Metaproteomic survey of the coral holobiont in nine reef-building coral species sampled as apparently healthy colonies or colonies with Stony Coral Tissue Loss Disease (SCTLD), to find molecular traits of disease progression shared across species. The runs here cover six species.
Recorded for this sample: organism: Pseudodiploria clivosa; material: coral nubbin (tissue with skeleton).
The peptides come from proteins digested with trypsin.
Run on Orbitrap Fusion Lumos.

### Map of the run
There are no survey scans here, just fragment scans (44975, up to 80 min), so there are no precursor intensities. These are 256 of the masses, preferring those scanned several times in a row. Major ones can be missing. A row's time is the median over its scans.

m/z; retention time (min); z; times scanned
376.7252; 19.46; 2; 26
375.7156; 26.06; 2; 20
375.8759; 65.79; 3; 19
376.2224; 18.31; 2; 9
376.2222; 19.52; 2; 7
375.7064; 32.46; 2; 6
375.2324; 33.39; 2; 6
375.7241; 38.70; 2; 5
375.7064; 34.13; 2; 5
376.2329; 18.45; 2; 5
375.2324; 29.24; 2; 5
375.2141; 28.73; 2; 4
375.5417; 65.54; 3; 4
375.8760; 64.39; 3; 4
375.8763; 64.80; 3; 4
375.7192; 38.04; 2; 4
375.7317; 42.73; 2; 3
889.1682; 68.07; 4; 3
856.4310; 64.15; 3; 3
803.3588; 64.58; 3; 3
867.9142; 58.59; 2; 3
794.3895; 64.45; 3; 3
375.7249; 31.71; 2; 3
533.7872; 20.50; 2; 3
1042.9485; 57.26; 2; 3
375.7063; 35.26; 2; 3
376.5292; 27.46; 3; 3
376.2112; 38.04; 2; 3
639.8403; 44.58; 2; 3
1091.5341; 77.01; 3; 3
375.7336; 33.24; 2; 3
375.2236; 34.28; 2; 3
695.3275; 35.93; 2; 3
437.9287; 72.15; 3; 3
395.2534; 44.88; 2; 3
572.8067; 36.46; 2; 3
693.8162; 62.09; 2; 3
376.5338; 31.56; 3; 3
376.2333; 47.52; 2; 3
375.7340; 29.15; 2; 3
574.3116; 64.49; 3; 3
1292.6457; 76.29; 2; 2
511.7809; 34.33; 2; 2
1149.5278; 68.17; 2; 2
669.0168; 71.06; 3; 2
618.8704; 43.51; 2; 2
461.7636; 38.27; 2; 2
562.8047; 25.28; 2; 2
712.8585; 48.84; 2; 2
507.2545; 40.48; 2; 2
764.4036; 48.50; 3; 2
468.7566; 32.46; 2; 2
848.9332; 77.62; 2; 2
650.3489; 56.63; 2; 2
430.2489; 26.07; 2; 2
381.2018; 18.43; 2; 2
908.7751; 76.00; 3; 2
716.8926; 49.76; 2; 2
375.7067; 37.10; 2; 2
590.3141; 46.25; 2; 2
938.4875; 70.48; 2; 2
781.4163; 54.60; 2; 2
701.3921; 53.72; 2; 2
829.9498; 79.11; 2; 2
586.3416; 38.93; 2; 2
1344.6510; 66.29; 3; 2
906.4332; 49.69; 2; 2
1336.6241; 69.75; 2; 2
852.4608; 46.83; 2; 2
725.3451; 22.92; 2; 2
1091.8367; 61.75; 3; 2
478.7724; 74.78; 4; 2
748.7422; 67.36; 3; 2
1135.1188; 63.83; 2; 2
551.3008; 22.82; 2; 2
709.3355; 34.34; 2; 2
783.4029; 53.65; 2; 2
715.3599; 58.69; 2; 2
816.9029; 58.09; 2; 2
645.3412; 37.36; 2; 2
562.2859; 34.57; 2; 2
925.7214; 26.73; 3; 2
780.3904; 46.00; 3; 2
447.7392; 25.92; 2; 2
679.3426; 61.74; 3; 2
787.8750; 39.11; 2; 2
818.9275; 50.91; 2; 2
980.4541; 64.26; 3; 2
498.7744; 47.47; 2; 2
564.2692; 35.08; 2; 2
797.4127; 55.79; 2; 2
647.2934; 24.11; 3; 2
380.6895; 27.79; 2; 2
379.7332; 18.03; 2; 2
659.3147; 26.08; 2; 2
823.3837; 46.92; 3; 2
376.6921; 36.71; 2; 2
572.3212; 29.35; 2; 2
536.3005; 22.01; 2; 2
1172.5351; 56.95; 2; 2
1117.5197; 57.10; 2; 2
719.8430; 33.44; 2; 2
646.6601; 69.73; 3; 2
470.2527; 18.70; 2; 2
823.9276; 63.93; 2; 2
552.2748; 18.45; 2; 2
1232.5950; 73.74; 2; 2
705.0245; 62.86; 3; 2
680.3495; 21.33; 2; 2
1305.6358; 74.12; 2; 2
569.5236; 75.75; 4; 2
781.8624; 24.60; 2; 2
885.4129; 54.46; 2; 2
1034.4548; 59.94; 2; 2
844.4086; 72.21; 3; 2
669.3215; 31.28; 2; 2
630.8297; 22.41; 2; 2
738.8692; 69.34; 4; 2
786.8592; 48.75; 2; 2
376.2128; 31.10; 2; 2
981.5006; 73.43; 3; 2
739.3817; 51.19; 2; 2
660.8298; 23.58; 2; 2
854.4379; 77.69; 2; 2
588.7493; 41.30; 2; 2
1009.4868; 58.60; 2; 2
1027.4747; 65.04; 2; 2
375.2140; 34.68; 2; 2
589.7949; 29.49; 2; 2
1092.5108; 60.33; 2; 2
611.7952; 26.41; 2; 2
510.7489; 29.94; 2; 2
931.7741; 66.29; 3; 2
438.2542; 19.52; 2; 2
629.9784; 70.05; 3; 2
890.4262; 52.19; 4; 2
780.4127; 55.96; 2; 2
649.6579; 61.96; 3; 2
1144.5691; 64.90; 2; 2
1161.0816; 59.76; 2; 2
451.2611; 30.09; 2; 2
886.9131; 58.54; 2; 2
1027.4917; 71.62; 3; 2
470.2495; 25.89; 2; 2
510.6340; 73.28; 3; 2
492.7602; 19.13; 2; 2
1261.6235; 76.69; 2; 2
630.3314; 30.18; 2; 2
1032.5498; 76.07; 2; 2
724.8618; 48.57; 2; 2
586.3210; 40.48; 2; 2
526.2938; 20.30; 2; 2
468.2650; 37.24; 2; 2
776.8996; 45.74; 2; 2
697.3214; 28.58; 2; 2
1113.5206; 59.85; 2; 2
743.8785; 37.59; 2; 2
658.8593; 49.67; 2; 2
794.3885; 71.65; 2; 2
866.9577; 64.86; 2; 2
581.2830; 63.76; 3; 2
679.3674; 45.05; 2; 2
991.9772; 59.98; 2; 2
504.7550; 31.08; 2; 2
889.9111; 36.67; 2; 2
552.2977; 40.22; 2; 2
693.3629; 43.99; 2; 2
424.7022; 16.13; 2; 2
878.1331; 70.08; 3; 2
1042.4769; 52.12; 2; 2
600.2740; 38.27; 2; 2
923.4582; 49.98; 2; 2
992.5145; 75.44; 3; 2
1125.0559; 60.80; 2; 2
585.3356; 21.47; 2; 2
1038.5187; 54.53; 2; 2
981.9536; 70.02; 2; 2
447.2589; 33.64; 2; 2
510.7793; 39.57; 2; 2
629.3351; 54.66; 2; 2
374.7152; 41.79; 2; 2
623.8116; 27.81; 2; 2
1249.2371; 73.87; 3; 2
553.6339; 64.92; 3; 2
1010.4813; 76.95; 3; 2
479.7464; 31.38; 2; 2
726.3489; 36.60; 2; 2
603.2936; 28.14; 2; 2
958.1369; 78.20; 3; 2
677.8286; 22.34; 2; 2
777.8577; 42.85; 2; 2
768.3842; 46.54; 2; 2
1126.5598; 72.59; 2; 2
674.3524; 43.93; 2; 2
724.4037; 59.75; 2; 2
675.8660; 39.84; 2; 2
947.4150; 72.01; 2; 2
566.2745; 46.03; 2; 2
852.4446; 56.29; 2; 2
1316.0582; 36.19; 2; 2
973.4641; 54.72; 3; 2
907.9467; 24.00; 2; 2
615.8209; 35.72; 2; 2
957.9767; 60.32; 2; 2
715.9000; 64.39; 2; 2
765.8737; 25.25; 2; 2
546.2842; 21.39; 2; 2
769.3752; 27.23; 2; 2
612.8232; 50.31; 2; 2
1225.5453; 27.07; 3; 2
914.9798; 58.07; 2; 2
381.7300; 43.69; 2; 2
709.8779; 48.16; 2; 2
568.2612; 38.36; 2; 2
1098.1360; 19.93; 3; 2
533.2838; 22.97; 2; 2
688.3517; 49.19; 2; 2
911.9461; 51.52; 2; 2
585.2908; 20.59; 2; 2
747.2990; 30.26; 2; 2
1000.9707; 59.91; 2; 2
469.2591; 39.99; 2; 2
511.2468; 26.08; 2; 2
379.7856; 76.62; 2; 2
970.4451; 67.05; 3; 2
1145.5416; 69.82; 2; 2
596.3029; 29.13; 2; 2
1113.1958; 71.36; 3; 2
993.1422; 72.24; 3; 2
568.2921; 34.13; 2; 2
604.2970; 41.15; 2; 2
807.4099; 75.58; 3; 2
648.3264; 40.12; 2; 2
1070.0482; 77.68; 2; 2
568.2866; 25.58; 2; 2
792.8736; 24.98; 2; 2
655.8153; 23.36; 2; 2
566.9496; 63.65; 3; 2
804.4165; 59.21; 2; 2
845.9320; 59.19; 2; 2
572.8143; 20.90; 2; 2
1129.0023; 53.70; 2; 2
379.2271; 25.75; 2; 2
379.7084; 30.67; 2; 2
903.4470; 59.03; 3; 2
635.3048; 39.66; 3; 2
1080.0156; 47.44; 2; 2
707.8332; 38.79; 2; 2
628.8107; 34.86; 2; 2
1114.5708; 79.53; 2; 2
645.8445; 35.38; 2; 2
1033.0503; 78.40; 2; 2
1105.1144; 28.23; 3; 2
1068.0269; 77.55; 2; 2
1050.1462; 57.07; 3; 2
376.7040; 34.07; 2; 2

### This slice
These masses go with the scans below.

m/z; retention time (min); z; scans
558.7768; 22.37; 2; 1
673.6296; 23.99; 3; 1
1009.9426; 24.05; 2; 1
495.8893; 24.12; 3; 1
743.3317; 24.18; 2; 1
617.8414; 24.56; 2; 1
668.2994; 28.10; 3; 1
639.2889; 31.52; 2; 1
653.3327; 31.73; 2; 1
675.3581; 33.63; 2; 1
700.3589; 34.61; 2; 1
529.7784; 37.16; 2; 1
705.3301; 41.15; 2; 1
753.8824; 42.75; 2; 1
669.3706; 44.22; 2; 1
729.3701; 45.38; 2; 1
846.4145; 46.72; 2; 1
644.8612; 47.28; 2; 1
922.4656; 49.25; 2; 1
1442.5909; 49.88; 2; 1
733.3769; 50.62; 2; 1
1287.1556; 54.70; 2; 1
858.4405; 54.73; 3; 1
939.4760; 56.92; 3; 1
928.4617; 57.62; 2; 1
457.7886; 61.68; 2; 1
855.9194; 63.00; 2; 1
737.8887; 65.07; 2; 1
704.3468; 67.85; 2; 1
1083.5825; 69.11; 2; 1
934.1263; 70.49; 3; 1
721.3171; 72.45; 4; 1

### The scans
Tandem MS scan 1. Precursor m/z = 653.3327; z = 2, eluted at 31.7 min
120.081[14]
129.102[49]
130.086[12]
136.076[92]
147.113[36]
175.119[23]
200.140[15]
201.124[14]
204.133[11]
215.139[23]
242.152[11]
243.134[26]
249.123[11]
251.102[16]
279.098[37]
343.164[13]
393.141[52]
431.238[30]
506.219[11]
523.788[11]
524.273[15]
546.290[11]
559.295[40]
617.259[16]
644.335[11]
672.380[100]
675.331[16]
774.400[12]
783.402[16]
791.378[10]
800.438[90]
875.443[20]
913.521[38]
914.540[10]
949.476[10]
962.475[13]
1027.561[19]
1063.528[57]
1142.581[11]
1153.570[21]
Potential peptides:
* IETSTVEIEER (99%)
Assigned peaks:
  1063.528 y9+
  243.134 b2+
  175.119 y1+
  215.139 a2+
  875.443 y7+
  675.331 y5+
  962.475 y8+
  774.400 y6+
  546.290 y4+

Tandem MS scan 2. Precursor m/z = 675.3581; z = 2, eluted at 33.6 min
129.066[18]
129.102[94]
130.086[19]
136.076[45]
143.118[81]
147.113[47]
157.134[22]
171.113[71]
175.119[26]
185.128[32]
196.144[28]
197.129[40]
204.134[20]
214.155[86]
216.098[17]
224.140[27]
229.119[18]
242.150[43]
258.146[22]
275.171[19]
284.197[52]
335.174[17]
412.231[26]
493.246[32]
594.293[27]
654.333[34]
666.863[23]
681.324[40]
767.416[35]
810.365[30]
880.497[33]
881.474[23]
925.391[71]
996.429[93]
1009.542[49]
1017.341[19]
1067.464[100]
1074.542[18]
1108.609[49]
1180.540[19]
Potential peptides:
* KFEVQLQN[Deamidated]SQK (35%)
* KFEVQ[Deamidated]LQNSQK (20%)
* KFEVQLQ[Deamidated]NSQK (20%)
* something unlisted (25%)
Assigned peaks for the first candidate:
  129.102 y1-H2O+
  147.113 y1+
  258.146 y2-NH3+
  275.171 y2+
  130.086 y1-NH3+
  1074.542 y9+

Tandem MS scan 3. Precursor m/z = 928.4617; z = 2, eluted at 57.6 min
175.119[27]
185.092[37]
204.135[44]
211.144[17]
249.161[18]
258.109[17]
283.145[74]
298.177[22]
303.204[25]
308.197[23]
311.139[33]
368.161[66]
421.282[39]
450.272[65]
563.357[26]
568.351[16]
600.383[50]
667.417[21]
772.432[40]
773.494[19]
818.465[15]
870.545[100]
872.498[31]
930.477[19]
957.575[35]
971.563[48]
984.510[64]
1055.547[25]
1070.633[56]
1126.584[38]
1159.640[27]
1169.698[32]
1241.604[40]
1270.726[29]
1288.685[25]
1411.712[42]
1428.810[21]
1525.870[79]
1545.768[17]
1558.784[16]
Potential peptides:
* FYAADQ[Deamidated]SDLDLAKLQ[Deamidated]R (65%)
* something unlisted (35%)
Assigned peaks:
  283.145 a2+
  957.575 y8+
  311.139 b2+
  1159.640 y10+
  175.119 y1+
  1288.685 y11+
  1545.768 y14+

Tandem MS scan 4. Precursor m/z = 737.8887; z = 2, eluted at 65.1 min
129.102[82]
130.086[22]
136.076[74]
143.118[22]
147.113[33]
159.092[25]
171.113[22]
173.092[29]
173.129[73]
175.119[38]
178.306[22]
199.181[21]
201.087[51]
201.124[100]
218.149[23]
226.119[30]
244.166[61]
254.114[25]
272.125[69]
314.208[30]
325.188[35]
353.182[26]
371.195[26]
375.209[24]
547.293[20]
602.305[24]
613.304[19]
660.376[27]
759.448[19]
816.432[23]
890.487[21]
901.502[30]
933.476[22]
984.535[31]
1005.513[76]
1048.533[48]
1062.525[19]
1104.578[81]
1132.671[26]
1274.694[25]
Potential peptides:
* EAAVVDMVLATMPK (99%)
Assigned peaks:
  129.102 y1-H2O+
  1104.578 y10+
  1005.513 y9+
  272.125 b3+
  244.166 y2+
  201.087 b2+
  147.113 y1+
  173.092 a2+
  660.376 y6+
  371.195 b4+
  353.182 b4-H2O+
  254.114 b3-H2O+
  1274.694 y12+
  375.209 y3+
  130.086 y1-NH3+
  171.113 int(AV)
  143.118 int(AV-CO)
  890.487 y8+
  547.293 y5+
  759.448 y7+

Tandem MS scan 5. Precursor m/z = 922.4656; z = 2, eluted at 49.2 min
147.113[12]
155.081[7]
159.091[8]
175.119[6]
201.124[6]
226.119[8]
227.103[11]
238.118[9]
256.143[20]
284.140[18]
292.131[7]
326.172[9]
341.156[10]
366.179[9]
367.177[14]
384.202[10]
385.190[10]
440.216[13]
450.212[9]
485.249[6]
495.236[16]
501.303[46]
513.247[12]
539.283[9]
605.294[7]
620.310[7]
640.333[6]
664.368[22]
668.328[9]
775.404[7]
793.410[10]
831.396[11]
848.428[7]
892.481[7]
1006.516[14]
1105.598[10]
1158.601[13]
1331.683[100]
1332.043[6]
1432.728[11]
Potential peptides:
* AGPWTPEVNVEYPSAVK (99%)
Assigned peaks:
  1331.683 y12+
  501.303 y5+
  664.368 y6+
  256.143 int(PW-CO)
  284.140 int(PW)
  495.236 b5-H2O+
  367.177 int(PWT-H2O)
  1006.516 y9+
  440.216 int(PEVN)
  513.247 b5+
  147.113 y1+
  227.103 int(PE)
  1432.728 y13+
  1105.598 y10+
  793.410 y7+
  385.190 int(PWT)
  668.328 int(PEVNVE)
  326.172 int(PEV)
  539.283 int(PEVNV)
  159.091 Imm-W
  226.119 b3+
  892.481 y8+
  155.081 int(GP)
  775.404 y7-H2O+
  485.249 a5+

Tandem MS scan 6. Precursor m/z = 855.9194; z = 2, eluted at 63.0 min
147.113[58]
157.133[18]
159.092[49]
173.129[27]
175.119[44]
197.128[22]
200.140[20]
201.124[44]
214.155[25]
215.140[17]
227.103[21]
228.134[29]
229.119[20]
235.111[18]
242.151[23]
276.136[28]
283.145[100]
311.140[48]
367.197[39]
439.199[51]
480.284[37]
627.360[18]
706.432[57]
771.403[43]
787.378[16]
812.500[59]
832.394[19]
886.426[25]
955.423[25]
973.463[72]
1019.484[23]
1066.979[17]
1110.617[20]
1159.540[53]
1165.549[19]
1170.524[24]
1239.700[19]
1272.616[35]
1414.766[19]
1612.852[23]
Potential peptides:
* YFQLWSDGSFIGYK (90%)
Assigned peaks:
  283.145 a2+
  973.463 y9+
  147.113 y1+
  1159.540 y10+
  439.199 b3+
  159.092 Imm-W
  311.140 b2+
  771.403 y7+
  367.197 y3+
  480.284 y4+
  1272.616 y11+
  276.136 int(FQ)
  214.155 int(QL-CO)
  886.426 y8+
  242.151 int(QL)
  627.360 y5+

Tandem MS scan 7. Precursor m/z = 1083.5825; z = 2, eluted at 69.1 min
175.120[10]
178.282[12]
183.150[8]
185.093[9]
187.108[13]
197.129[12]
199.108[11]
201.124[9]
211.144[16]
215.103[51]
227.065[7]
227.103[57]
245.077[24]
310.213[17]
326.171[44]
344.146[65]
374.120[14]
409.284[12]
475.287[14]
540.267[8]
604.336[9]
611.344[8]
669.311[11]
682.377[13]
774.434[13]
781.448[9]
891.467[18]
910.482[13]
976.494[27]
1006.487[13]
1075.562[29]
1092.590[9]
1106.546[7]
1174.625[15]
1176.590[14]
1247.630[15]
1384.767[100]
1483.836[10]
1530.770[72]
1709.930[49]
Potential peptides:
* VDEIPEVPLVVSDGIESLQK (99%)
Assigned peaks:
  1384.767 y13+
  344.146 b3+
  227.103 int(PE)
  215.103 b2+
  1709.930 y16+
  326.171 int(PEV)
  1075.562 y10+
  976.494 y9+
  245.077 int(DE)
  310.213 int(VPL)
  211.144 int(IP)
  1174.625 y11+
  475.287 y4+
  187.108 a2+
  774.434 y7+
  197.129 int(VP)
  199.108 int(PE-CO)
  1483.836 y14+
  604.336 y5+
  201.124 int(SL)
  183.150 int(IP-CO)
  611.344 int(PLVVSD)
  227.065 int(DE-H2O)

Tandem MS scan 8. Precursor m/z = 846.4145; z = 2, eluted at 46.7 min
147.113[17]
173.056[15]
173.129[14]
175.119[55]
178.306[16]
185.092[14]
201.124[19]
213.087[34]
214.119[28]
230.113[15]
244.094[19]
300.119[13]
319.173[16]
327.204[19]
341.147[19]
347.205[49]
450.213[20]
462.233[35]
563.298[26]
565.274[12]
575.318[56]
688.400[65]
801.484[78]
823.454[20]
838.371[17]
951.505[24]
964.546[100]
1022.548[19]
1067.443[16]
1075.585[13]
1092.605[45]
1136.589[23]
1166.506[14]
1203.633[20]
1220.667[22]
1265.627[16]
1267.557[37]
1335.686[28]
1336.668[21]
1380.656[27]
Potential peptides:
* GDSPDQQYLILN[Deamidated]TAR (99%)
Assigned peaks:
  964.546 y8+
  801.484 y7+
  688.400 y6+
  575.318 y5+
  175.119 y1+
  347.205 y3+
  1092.605 y9+
  462.233 y4+
  213.087 int(PD)
  1335.686 y11+
  1220.667 y10+
  1203.633 y10-NH3+
  341.147 int(PDQ)
  244.094 int(DQ)
  173.056 b2+
  185.092 int(SP)
  300.119 int(DSP)
  1075.585 y9-NH3+

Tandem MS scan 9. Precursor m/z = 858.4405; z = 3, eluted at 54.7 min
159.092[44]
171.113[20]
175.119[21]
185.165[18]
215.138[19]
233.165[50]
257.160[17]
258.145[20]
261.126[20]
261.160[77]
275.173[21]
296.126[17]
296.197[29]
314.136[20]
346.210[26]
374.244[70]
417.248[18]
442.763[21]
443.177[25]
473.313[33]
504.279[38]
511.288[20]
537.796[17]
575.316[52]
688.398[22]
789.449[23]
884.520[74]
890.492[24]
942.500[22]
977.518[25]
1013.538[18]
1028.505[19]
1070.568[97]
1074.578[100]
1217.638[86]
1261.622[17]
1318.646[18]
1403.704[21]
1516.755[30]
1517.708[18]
Potential peptides:
* IAQQYYLM[Oxidation]YQEEIPTAQLVQK (60%)
* something unlisted (40%)
Assigned peaks:
  884.520 y8+
  374.244 y3+
  275.173 y2+
  442.763 y8++
  258.145 y2-NH3+
  257.160 y2-H2O+

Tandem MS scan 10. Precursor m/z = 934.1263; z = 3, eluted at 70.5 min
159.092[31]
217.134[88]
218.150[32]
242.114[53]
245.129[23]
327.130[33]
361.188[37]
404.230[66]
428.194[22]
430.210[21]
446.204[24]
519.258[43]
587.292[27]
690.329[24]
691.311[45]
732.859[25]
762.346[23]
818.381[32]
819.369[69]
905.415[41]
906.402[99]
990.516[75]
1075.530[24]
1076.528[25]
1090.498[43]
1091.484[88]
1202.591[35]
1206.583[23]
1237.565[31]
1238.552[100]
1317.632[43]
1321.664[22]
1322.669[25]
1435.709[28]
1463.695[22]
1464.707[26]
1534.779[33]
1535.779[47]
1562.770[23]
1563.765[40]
Potential peptides: unassigned

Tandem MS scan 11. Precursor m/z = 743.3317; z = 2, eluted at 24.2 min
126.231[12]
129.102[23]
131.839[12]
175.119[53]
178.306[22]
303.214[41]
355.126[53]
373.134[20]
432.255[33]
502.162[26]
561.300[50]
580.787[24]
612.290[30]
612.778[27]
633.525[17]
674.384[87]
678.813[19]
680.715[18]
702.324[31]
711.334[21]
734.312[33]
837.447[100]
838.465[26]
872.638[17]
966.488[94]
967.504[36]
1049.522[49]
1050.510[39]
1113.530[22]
Potential peptides:
* EDQM[Oxidation]EYLEEKR (99%)
Assigned peaks:
  837.447 y6+
  966.488 y7+
  674.384 y5+
  175.119 y1+
  355.126 b3-H2O+
  561.300 y4+
  1049.522 y8-CH4SO+
  303.214 y2+
  432.255 y3+
  612.290 y9-H2O++
  612.778 y9-NH3++
  502.162 b4-H2O+
  1113.530 y8+
  711.334 p-CH4SO++
  373.134 b3+
  678.813 y10++

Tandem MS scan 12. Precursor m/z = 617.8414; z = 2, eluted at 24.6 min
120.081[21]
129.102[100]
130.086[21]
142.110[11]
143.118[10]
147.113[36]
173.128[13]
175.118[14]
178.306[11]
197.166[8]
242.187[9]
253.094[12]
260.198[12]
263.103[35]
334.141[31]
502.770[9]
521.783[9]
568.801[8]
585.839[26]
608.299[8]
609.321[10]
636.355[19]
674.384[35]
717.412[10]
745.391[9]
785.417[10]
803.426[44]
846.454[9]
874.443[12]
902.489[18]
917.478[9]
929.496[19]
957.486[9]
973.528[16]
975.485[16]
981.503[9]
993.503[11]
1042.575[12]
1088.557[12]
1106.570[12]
Potential peptides: no confident match

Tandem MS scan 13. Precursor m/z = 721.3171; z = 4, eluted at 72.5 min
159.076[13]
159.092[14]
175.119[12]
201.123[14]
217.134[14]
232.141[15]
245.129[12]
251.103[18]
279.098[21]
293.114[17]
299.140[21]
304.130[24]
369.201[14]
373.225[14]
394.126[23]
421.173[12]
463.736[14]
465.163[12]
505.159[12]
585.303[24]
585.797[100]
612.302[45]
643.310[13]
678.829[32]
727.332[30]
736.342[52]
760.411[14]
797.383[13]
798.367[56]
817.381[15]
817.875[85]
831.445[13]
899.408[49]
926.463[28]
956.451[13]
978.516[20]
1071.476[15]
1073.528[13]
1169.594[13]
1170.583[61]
Potential peptides: no peptide assigned

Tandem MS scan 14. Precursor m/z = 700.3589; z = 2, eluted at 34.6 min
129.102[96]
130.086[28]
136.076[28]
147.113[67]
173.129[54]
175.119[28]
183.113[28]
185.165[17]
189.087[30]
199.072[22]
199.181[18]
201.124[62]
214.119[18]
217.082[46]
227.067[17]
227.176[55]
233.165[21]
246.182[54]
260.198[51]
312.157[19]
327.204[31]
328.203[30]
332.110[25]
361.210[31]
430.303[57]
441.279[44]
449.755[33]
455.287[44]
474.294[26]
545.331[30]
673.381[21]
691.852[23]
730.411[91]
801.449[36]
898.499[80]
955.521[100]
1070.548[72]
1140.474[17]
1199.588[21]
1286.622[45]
Potential peptides:
* ISEN[Deamidated]GPAGQDGILK (99%)
Assigned peaks:
  955.521 y10+
  129.102 y1-H2O+
  730.411 y7+
  898.499 y9+
  1070.548 y11+
  147.113 y1+
  201.124 b2+
  430.303 y4+
  227.176 int(IL)
  173.129 a2+
  260.198 y2+
  217.082 int(SE)
  1286.622 y13+
  801.449 y8+
  449.755 y9++
  189.087 int(SE-CO)
  545.331 y5+
  183.113 b2-H2O+
  130.086 y1-NH3+
  332.110 int(SEN[Deamidated])
  691.852 p-NH3++
  199.072 int(SE-H2O)
  673.381 y6+
  1199.588 y12+
  312.157 b3-H2O+
  199.181 int(IL-CO)

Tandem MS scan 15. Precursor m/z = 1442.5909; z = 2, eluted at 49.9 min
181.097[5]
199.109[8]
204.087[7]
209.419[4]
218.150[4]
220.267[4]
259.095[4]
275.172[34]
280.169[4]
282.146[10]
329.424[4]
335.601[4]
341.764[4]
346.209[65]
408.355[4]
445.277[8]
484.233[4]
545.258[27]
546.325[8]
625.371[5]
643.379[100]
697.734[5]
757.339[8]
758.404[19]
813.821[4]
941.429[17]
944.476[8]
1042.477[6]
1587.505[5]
Potential peptides: no peptide assigned

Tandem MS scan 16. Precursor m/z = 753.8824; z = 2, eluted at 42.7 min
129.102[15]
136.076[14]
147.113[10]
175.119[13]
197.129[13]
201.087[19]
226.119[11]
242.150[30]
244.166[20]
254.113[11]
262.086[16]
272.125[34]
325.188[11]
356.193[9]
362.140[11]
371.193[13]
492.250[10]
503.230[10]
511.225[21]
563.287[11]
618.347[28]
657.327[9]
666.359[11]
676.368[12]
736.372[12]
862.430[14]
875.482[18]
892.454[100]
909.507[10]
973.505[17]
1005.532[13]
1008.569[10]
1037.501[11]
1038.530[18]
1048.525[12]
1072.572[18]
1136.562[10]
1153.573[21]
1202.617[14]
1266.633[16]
Relative to scan 4, this peptide measures about 31.99 Da heavier. The peaks in common include that scan's b2+, b3+, b4+, y1+ and y2+. Moved by the same mass: scan 4's y9+ to 1037.501, y10+ to 1136.562.
Potential peptides:
* EAAVVDM[Oxidation]VLATM[Oxidation]PK (99%)
Assigned peaks:
  272.125 b3+
  242.150 int(AAV)
  244.166 y2+
  201.087 b2+
  1072.572 y10-CH4SO+
  973.505 y9-CH4SO+
  129.102 y1-H2O+
  371.193 b4+
  676.368 y6+
  254.113 b3-H2O+
  362.140 int(VDM[Oxidation])
  1037.501 y9+
  563.287 y5+
  1136.562 y10+
  492.250 y4+
  147.113 y1+

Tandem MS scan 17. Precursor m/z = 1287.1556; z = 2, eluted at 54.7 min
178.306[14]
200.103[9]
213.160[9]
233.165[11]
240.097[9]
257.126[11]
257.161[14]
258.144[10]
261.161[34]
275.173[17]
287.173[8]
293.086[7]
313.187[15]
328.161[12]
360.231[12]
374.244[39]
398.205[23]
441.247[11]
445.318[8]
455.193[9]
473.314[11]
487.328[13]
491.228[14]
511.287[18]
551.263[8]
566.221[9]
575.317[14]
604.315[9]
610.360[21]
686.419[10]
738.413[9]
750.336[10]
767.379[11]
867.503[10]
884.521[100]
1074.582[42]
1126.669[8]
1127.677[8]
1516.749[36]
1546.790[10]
Potential peptides:
* IAQQYYLM[Oxidation]YQEEIPTAQLVQK (99%)
Assigned peaks:
  884.521 y8+
  374.244 y3+
  398.205 int(PTAQ)
  610.360 int(PTAQLV)
  511.287 int(PTAQL)
  275.173 y2+
  313.187 b3+
  257.161 y2-H2O+
  491.228 int(AQQY)
  487.328 y4+
  328.161 int(AQQ)
  257.126 int(QQ)
  441.247 b4+
  767.379 b6+
  686.419 y6+
  867.503 y8-NH3+
  750.336 b6-NH3+
  1546.790 y13+
  258.144 y2-NH3+
  455.193 int(QYY)
  200.103 int(AQ)
  604.315 b5+
  213.160 int(LV)

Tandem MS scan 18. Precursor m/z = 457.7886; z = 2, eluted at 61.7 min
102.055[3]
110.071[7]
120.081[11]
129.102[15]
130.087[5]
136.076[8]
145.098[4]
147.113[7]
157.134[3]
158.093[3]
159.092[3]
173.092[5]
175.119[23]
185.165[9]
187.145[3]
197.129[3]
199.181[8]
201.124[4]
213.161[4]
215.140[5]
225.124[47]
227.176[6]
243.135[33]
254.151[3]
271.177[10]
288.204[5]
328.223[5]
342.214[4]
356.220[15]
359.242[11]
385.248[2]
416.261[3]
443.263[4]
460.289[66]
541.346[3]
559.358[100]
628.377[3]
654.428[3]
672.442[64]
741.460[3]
Potential peptides:
* [Acetyl]-SILVTALR (99%)
Assigned peaks:
  559.358 y5+
  460.289 y4+
  672.442 y6+
  225.124 b2-H2O+
  243.135 b2+
  175.119 y1+
  356.220 b3+
  359.242 y3+
  271.177 y2-NH3+
  185.165 int(LV-CO)
  199.181 int(IL-CO)
  227.176 int(IL)
  328.223 a3+
  173.092 int(TA)
  288.204 y2+
  215.140 a2+
  201.124 int(VT)
  342.214 y3-NH3+
  443.263 y4-NH3+
  213.161 int(LV)
  145.098 int(TA-CO)
  541.346 y5-H2O+
  102.055 a1+
  158.093 y1-NH3+
  654.428 y6-H2O+
  385.248 int(LVTA)

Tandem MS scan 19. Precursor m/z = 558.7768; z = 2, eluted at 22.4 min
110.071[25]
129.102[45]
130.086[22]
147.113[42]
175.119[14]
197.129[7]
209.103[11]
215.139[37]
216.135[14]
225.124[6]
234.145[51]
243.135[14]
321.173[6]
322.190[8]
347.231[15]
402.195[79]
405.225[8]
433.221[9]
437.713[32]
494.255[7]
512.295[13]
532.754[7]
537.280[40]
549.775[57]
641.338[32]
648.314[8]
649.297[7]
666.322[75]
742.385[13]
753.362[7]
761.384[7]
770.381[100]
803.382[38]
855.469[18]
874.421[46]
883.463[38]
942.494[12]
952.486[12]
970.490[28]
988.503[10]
Potential peptides:
* ELAHESQFR (99%)
Assigned peaks:
  402.195 y6++
  666.322 y5+
  549.775 p-H2O++
  874.421 y7+
  537.280 y4+
  803.382 y6+
  215.139 a2+
  437.713 y7++
  110.071 Imm-H
  243.135 b2+
  175.119 y1+
  209.103 int(AH)
  433.221 b4-H2O+
  648.314 y5-H2O+
  322.190 y2+
  649.297 b6-H2O+
  494.255 y8++
  225.124 b2-H2O+

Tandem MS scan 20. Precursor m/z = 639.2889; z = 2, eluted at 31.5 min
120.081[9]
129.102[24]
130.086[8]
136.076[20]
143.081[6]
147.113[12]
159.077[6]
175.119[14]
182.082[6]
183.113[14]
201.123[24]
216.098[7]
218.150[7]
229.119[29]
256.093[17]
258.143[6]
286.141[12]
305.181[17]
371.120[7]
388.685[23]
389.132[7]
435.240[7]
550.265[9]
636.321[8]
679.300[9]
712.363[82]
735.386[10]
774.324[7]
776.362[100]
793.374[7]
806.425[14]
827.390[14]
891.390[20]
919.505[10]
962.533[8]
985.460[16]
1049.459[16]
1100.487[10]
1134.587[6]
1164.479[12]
Potential peptides:
* LN[Deamidated]GTDPEDM[Oxidation]IR (99%)
Assigned peaks:
  776.362 y6+
  712.363 y6-CH4SO+
  229.119 b2+
  201.123 a2+
  388.685 y6++
  891.390 y7+
  985.460 y9-CH4SO+
  1049.459 y9+
  175.119 y1+
  827.390 y7-CH4SO+
  286.141 b3+
  1164.479 y10+
  1100.487 y10-CH4SO+
  550.265 y4+
  389.132 int(N[Deamidated]GTD)
  435.240 y3+
  258.143 a3+
  159.077 int(GT)

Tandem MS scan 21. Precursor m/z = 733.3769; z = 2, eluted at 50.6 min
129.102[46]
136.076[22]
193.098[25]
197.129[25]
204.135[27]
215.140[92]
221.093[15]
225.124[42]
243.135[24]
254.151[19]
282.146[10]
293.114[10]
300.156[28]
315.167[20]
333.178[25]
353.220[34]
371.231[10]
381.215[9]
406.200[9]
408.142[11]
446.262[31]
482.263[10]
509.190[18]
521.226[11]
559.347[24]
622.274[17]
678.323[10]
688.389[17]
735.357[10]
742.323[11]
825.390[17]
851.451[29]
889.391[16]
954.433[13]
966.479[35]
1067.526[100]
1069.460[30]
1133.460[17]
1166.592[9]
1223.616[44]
Potential peptides:
* EIYN[Deamidated]EKELLQ[Deamidated]GK (95%)
Assigned peaks:
  215.140 a2+
  129.102 y1-H2O+
  1223.616 y10+
  225.124 b2-H2O+
  353.220 int(KEL-H2O)
  446.262 y4+
  300.156 int(LQ[Deamidated]G)
  204.135 y2+
  333.178 y3+
  559.347 y5+
  243.135 b2+
  136.076 Imm-Y
  315.167 y3-H2O+
  688.389 y6+
  889.391 b7-H2O+
  408.142 int(YN[Deamidated]E)
  521.226 b4+
  371.231 int(KEL)
  406.200 b3+

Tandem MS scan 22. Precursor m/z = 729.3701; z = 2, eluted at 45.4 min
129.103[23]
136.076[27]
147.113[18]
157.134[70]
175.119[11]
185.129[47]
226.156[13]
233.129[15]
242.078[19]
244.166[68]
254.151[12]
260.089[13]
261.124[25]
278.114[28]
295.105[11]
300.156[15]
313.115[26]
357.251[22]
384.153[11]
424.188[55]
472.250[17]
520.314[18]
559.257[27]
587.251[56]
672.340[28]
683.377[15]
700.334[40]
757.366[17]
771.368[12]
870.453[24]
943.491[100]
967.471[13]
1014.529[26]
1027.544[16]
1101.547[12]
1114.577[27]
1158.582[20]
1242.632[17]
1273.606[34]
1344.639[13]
Potential peptides:
* LAN[Deamidated]GSAPYYYLPK (99%)
Assigned peaks:
  943.491 y7+
  157.134 a2+
  244.166 y2+
  587.251 int(PYYY)
  424.188 int(PYY)
  185.129 b2+
  700.334 int(PYYYL)
  1273.606 y11+
  136.076 Imm-Y
  1014.529 y8+
  261.124 int(PY)
  129.103 y1-H2O+
  357.251 y3+
  1158.582 y10+
  242.078 int(N[Deamidated]GS-H2O)
  147.113 y1+
  520.314 y4+
  472.250 y7++
  683.377 y5+
  300.156 b3+
  233.129 int(PY-CO)
  1344.639 y12+
  226.156 y2-H2O+
  260.089 int(N[Deamidated]GS)
  1101.547 y9+

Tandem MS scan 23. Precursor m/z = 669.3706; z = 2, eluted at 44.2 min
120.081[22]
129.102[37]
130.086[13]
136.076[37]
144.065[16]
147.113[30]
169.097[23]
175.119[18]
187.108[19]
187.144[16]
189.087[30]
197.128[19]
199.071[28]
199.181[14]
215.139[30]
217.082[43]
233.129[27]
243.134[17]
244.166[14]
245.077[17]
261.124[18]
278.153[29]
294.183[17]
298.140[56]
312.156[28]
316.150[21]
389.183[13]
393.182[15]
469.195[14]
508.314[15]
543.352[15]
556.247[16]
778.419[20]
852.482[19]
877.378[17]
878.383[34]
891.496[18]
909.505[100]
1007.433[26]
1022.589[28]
Potential peptides:
* VSEIGGTSVTIFK (99%)
Assigned peaks:
  909.505 y9+
  298.140 b3-H2O+
  217.082 int(SE)
  129.102 y1-H2O+
  147.113 y1+
  189.087 int(TS)
  215.139 int(TI)
  199.071 int(SE-H2O)
  1022.589 y10+
  169.097 b2-H2O+
  120.081 Imm-F
  316.150 b3+
  197.128 int(TI-H2O)
  187.108 b2+
  852.482 y8+
  891.496 y9-H2O+
  294.183 y2+
  243.134 int(EI)
  187.144 int(TI-CO)
  508.314 y4+
  130.086 y1-NH3+

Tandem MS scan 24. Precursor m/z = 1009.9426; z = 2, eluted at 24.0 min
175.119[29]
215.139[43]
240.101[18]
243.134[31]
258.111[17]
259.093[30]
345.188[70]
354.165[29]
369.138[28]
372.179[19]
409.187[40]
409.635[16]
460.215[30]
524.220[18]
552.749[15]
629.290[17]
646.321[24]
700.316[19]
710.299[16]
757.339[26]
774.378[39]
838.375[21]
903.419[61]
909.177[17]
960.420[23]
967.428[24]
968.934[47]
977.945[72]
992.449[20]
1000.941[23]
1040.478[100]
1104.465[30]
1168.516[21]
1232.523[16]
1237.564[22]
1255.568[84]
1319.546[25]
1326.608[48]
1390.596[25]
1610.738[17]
Potential peptides:
* ELEEQASQHEQSVN[Deamidated]SM[Oxidation]R (99%)
Assigned peaks:
  1040.478 y9-CH4SO+
  1255.568 y11-CH4SO+
  977.945 p-CH4SO++
  345.188 y3-CH4SO+
  903.419 y8-CH4SO+
  1326.608 y12-CH4SO+
  215.139 a2+
  409.187 y3+
  774.378 y7-CH4SO+
  243.134 b2+
  460.215 y4-CH4SO+
  1104.465 y9+
  175.119 y1+
  354.165 b3-H2O+
  1319.546 y11+
  1390.596 y12+
  967.428 y8+
  1000.941 p-H2O++
  838.375 y7+
  700.316 b6+
  372.179 b3+
  524.220 y4+
  1232.523 y10+
  552.749 y9++

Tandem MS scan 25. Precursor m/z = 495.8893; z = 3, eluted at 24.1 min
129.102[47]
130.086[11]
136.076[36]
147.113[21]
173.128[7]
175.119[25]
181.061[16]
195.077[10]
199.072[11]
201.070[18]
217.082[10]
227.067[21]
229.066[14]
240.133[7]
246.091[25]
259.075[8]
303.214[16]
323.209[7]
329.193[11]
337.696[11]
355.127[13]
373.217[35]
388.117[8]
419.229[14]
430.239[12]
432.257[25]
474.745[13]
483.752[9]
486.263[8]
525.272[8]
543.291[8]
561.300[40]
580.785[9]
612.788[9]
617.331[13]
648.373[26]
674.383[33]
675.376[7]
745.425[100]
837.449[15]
Same neutral mass as scan 11, at another charge and at about the same time. Recurring here: that scan's y1+, y2+, y3+, y4+, y5+ and y6+.
Potential peptides:
* EDQM[Oxidation]EYLEEKR (99%)
Assigned peaks:
  561.300 y4+
  136.076 Imm-Y
  674.383 y5+
  175.119 y1+
  432.257 y3+
  227.067 b2-H2O+
  303.214 y2+
  837.449 y6+
  419.229 y6++
  474.745 y7-H2O++
  355.127 b3-H2O+
  337.696 y5++
  217.082 a2+
  612.788 y9-NH3++
  483.752 y7++
  543.291 y4-H2O+

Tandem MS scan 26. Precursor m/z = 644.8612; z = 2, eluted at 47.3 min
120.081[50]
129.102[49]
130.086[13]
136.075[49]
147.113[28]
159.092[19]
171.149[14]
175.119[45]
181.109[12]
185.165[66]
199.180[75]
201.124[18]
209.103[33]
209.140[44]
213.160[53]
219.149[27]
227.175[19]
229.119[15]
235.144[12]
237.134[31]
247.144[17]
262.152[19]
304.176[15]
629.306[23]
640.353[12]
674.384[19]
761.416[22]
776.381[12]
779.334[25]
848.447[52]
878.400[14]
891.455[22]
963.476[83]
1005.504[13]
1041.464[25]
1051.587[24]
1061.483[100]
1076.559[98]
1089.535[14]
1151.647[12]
Potential peptides:
* VLLDSSSILADR (99%)
Assigned peaks:
  1076.559 y10+
  963.476 y9+
  185.165 a2+
  213.160 b2+
  848.447 y8+
  175.119 y1+
  761.416 y7+
  674.384 y6+

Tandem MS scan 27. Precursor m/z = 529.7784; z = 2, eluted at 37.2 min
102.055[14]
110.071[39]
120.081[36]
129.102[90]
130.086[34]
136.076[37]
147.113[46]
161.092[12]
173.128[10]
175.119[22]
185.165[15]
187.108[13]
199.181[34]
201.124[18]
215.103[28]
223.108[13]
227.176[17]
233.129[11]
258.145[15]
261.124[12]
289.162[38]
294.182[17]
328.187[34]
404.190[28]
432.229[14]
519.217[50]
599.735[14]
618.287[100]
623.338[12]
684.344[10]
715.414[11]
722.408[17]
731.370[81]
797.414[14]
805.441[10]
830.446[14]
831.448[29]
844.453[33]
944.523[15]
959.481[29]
Potential peptides:
* VDILVN[Deamidated]N[Deamidated]GGR (99%)
Assigned peaks:
  618.287 y6+
  731.370 y7+
  519.217 y5+
  289.162 y3+
  199.181 int(IL-CO)
  328.187 b3+
  844.453 y8+
  959.481 y9+
  404.190 y4+
  215.103 b2+
  175.119 y1+
  227.176 int(IL)
  187.108 a2+

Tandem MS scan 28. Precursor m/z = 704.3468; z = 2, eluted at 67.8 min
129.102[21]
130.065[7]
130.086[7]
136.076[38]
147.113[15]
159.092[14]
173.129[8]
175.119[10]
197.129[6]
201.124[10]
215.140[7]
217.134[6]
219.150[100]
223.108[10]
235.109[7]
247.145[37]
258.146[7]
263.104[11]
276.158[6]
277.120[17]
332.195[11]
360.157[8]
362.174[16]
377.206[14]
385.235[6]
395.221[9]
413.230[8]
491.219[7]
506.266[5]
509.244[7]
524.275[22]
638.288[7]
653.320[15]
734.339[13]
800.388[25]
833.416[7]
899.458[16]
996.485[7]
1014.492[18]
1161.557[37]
Potential peptides:
* FVFDVFEFTEK (99%)
Assigned peaks:
  219.150 a2+
  1161.557 y9+
  247.145 b2+
  800.388 y6+
  524.275 y4+
  129.102 y1-H2O+
  1014.492 y8+
  277.120 int(FE)
  362.174 int(VFD)
  899.458 y7+
  147.113 y1+
  653.320 y5+
  377.206 y3+
  263.104 int(FD)
  258.146 y2-H2O+
  509.244 b4+
  491.219 int(DVFE)
  235.109 int(FD-CO)
  130.086 y1-NH3+
  276.158 y2+
  506.266 y4-H2O+

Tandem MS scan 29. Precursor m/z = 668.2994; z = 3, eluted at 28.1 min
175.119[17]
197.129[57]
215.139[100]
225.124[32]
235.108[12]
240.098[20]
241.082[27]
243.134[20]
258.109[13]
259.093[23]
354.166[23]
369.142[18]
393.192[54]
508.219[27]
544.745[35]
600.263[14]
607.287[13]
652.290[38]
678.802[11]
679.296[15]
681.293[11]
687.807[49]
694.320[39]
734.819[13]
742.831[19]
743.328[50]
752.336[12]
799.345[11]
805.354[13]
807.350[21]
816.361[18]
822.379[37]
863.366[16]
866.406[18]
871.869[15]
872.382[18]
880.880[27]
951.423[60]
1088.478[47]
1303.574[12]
Against scan 24, the neutral mass is about 15.99 Da lighter. Shared peaks include that scan's b2+ and y1+. Shifted by that mass: that scan's y3+ to 393.192, y4+ to 508.219, y7+ to 822.379, y8+ to 951.423, y9+ to 1088.478.
Potential peptides:
* ELEEQASQHEQSVN[Deamidated]SMR (99%)
Assigned peaks:
  215.139 a2+
  951.423 y8+
  393.192 y3+
  743.328 y13-NH3++
  687.807 y12++
  1088.478 y9+
  694.320 y6+
  652.290 y11++
  822.379 y7+
  544.745 y9++
  225.124 b2-H2O+
  241.082 int(EE-H2O)
  508.219 y4+
  880.880 y15++
  259.093 int(EE)
  354.166 b3-H2O+
  807.350 y14-H2O++
  243.134 b2+
  240.098 int(EQ-H2O)
  742.831 y13-H2O++
  816.361 y14++
  175.119 y1+
  871.869 y15-H2O++
  679.296 y12-NH3++
  600.263 y10-NH3++
  805.354 y7-NH3+
  607.287 y5+
  258.109 int(EQ)
  1303.574 y11+
  678.802 y12-H2O++

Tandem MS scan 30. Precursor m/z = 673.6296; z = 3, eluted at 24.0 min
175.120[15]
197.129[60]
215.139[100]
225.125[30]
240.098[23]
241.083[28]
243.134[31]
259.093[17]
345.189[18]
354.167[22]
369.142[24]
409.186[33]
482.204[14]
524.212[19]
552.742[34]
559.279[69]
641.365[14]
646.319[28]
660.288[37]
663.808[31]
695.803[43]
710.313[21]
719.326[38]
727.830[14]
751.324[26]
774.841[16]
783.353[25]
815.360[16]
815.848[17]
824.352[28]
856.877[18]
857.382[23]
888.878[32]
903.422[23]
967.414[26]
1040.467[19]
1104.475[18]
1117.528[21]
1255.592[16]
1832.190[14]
The same neutral mass as scan 24, at another charge and at about the same time. Recurring here: that scan's b2+, y1+, y3+, y4+, y8+, y9+ and y9++.
Potential peptides:
* ELEEQASQHEQSVN[Deamidated]SM[Oxidation]R (99%)
Assigned peaks:
  215.139 a2+
  559.279 y5-CH4SO+
  695.803 y12++
  660.288 y11++
  552.742 y9++
  409.186 y3+
  888.878 y15++
  663.808 y12-CH4SO++
  243.134 b2+
  225.125 b2-H2O+
  241.083 int(EE-H2O)
  824.352 y14++
  646.319 y6-CH4SO+
  967.414 y8+
  751.324 y13-NH3++
  903.422 y8-CH4SO+
  857.382 y15-CH4SO++ iso1
  354.167 b3-H2O+
  710.313 y6+
  524.212 y4+
  856.877 y15-CH4SO++
  1104.475 y9+
  345.189 y3-CH4SO+
  815.848 y14-NH3++
  259.093 int(EE)
  815.360 y14-H2O++
  175.120 y1+

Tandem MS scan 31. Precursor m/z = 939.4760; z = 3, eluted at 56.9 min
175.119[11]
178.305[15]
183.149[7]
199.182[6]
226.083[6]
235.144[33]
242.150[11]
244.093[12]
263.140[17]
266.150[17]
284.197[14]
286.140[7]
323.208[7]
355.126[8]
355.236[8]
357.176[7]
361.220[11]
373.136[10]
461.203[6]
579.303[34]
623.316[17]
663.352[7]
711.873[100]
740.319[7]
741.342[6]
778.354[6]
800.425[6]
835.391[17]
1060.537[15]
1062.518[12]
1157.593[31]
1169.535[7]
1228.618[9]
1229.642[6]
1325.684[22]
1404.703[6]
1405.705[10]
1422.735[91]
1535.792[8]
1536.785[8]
Potential peptides:
* YVENEEYAGIIIPPAPPKPDFDVSR (90%)
Assigned peaks:
  711.873 y13++
  1422.735 y13+
  579.303 y10++
  235.144 a2+
  1157.593 y10+
  1325.684 y12+
  266.150 int(PPA)
  623.316 y5+
  263.140 b2+
  835.391 y7+
  1060.537 y9+
  284.197 int(GII)
  244.093 int(EN)
  361.220 y3+
  175.119 y1+
  242.150 int(AGI)
  1405.705 y13-NH3+
  373.136 int(ENE)
  1228.618 y11+
  355.126 int(ENE-H2O)
  355.236 int(AGII)
  663.352 y12++
  323.208 int(PPK)
  1404.703 y13-H2O+
  226.083 int(EN-H2O)

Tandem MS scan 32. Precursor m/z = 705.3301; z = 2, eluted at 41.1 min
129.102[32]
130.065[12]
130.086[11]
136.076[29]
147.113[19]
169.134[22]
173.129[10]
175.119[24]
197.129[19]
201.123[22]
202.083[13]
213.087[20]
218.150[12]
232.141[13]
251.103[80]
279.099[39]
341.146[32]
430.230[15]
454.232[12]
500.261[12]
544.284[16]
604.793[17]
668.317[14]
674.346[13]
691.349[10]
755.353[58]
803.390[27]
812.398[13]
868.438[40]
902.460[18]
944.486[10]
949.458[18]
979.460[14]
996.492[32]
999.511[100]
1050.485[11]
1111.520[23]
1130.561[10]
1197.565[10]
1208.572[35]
Potential peptides:
* DYMPVEQEELR isolated at M+1 (99%)
Assigned peaks:
  999.511 y8+
  251.103 a2+
  279.099 b2+
  136.076 Imm-Y
  803.390 y6+
  175.119 y1+
  902.460 y7+
  674.346 y5+
  500.261 y8++
  454.232 int(PVEQ)
  1130.561 y9+

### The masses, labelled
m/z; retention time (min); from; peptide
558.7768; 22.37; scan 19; ELAHESQFR
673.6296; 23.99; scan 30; ELEEQASQHEQSVN[Deamidated]SM[Oxidation]R
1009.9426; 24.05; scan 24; ELEEQASQHEQSVN[Deamidated]SM[Oxidation]R
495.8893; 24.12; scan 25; EDQM[Oxidation]EYLEEKR
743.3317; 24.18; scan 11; EDQM[Oxidation]EYLEEKR
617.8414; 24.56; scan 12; no label
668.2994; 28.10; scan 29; ELEEQASQHEQSVN[Deamidated]SMR
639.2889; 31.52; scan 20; LN[Deamidated]GTDPEDM[Oxidation]IR
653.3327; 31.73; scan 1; IETSTVEIEER
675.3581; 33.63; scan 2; KFEVQLQN[Deamidated]SQK (only a guess)
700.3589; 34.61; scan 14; ISEN[Deamidated]GPAGQDGILK
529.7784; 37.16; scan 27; VDILVN[Deamidated]N[Deamidated]GGR
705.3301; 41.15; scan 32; DYMPVEQEELR isolated at M+1
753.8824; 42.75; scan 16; EAAVVDM[Oxidation]VLATM[Oxidation]PK
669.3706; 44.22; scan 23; VSEIGGTSVTIFK
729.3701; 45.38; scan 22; LAN[Deamidated]GSAPYYYLPK
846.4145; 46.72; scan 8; GDSPDQQYLILN[Deamidated]TAR
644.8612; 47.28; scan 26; VLLDSSSILADR
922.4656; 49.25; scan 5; AGPWTPEVNVEYPSAVK
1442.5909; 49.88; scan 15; no label
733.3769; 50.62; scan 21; EIYN[Deamidated]EKELLQ[Deamidated]GK
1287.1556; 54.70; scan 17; IAQQYYLM[Oxidation]YQEEIPTAQLVQK
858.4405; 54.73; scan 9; IAQQYYLM[Oxidation]YQEEIPTAQLVQK (uncertain)
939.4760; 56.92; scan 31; YVENEEYAGIIIPPAPPKPDFDVSR
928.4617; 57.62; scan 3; FYAADQ[Deamidated]SDLDLAKLQ[Deamidated]R (uncertain)
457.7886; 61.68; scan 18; [Acetyl]-SILVTALR
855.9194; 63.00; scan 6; YFQLWSDGSFIGYK
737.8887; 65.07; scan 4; EAAVVDMVLATMPK
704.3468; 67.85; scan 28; FVFDVFEFTEK
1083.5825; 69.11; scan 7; VDEIPEVPLVVSDGIESLQK
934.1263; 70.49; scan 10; no label
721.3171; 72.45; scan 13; no label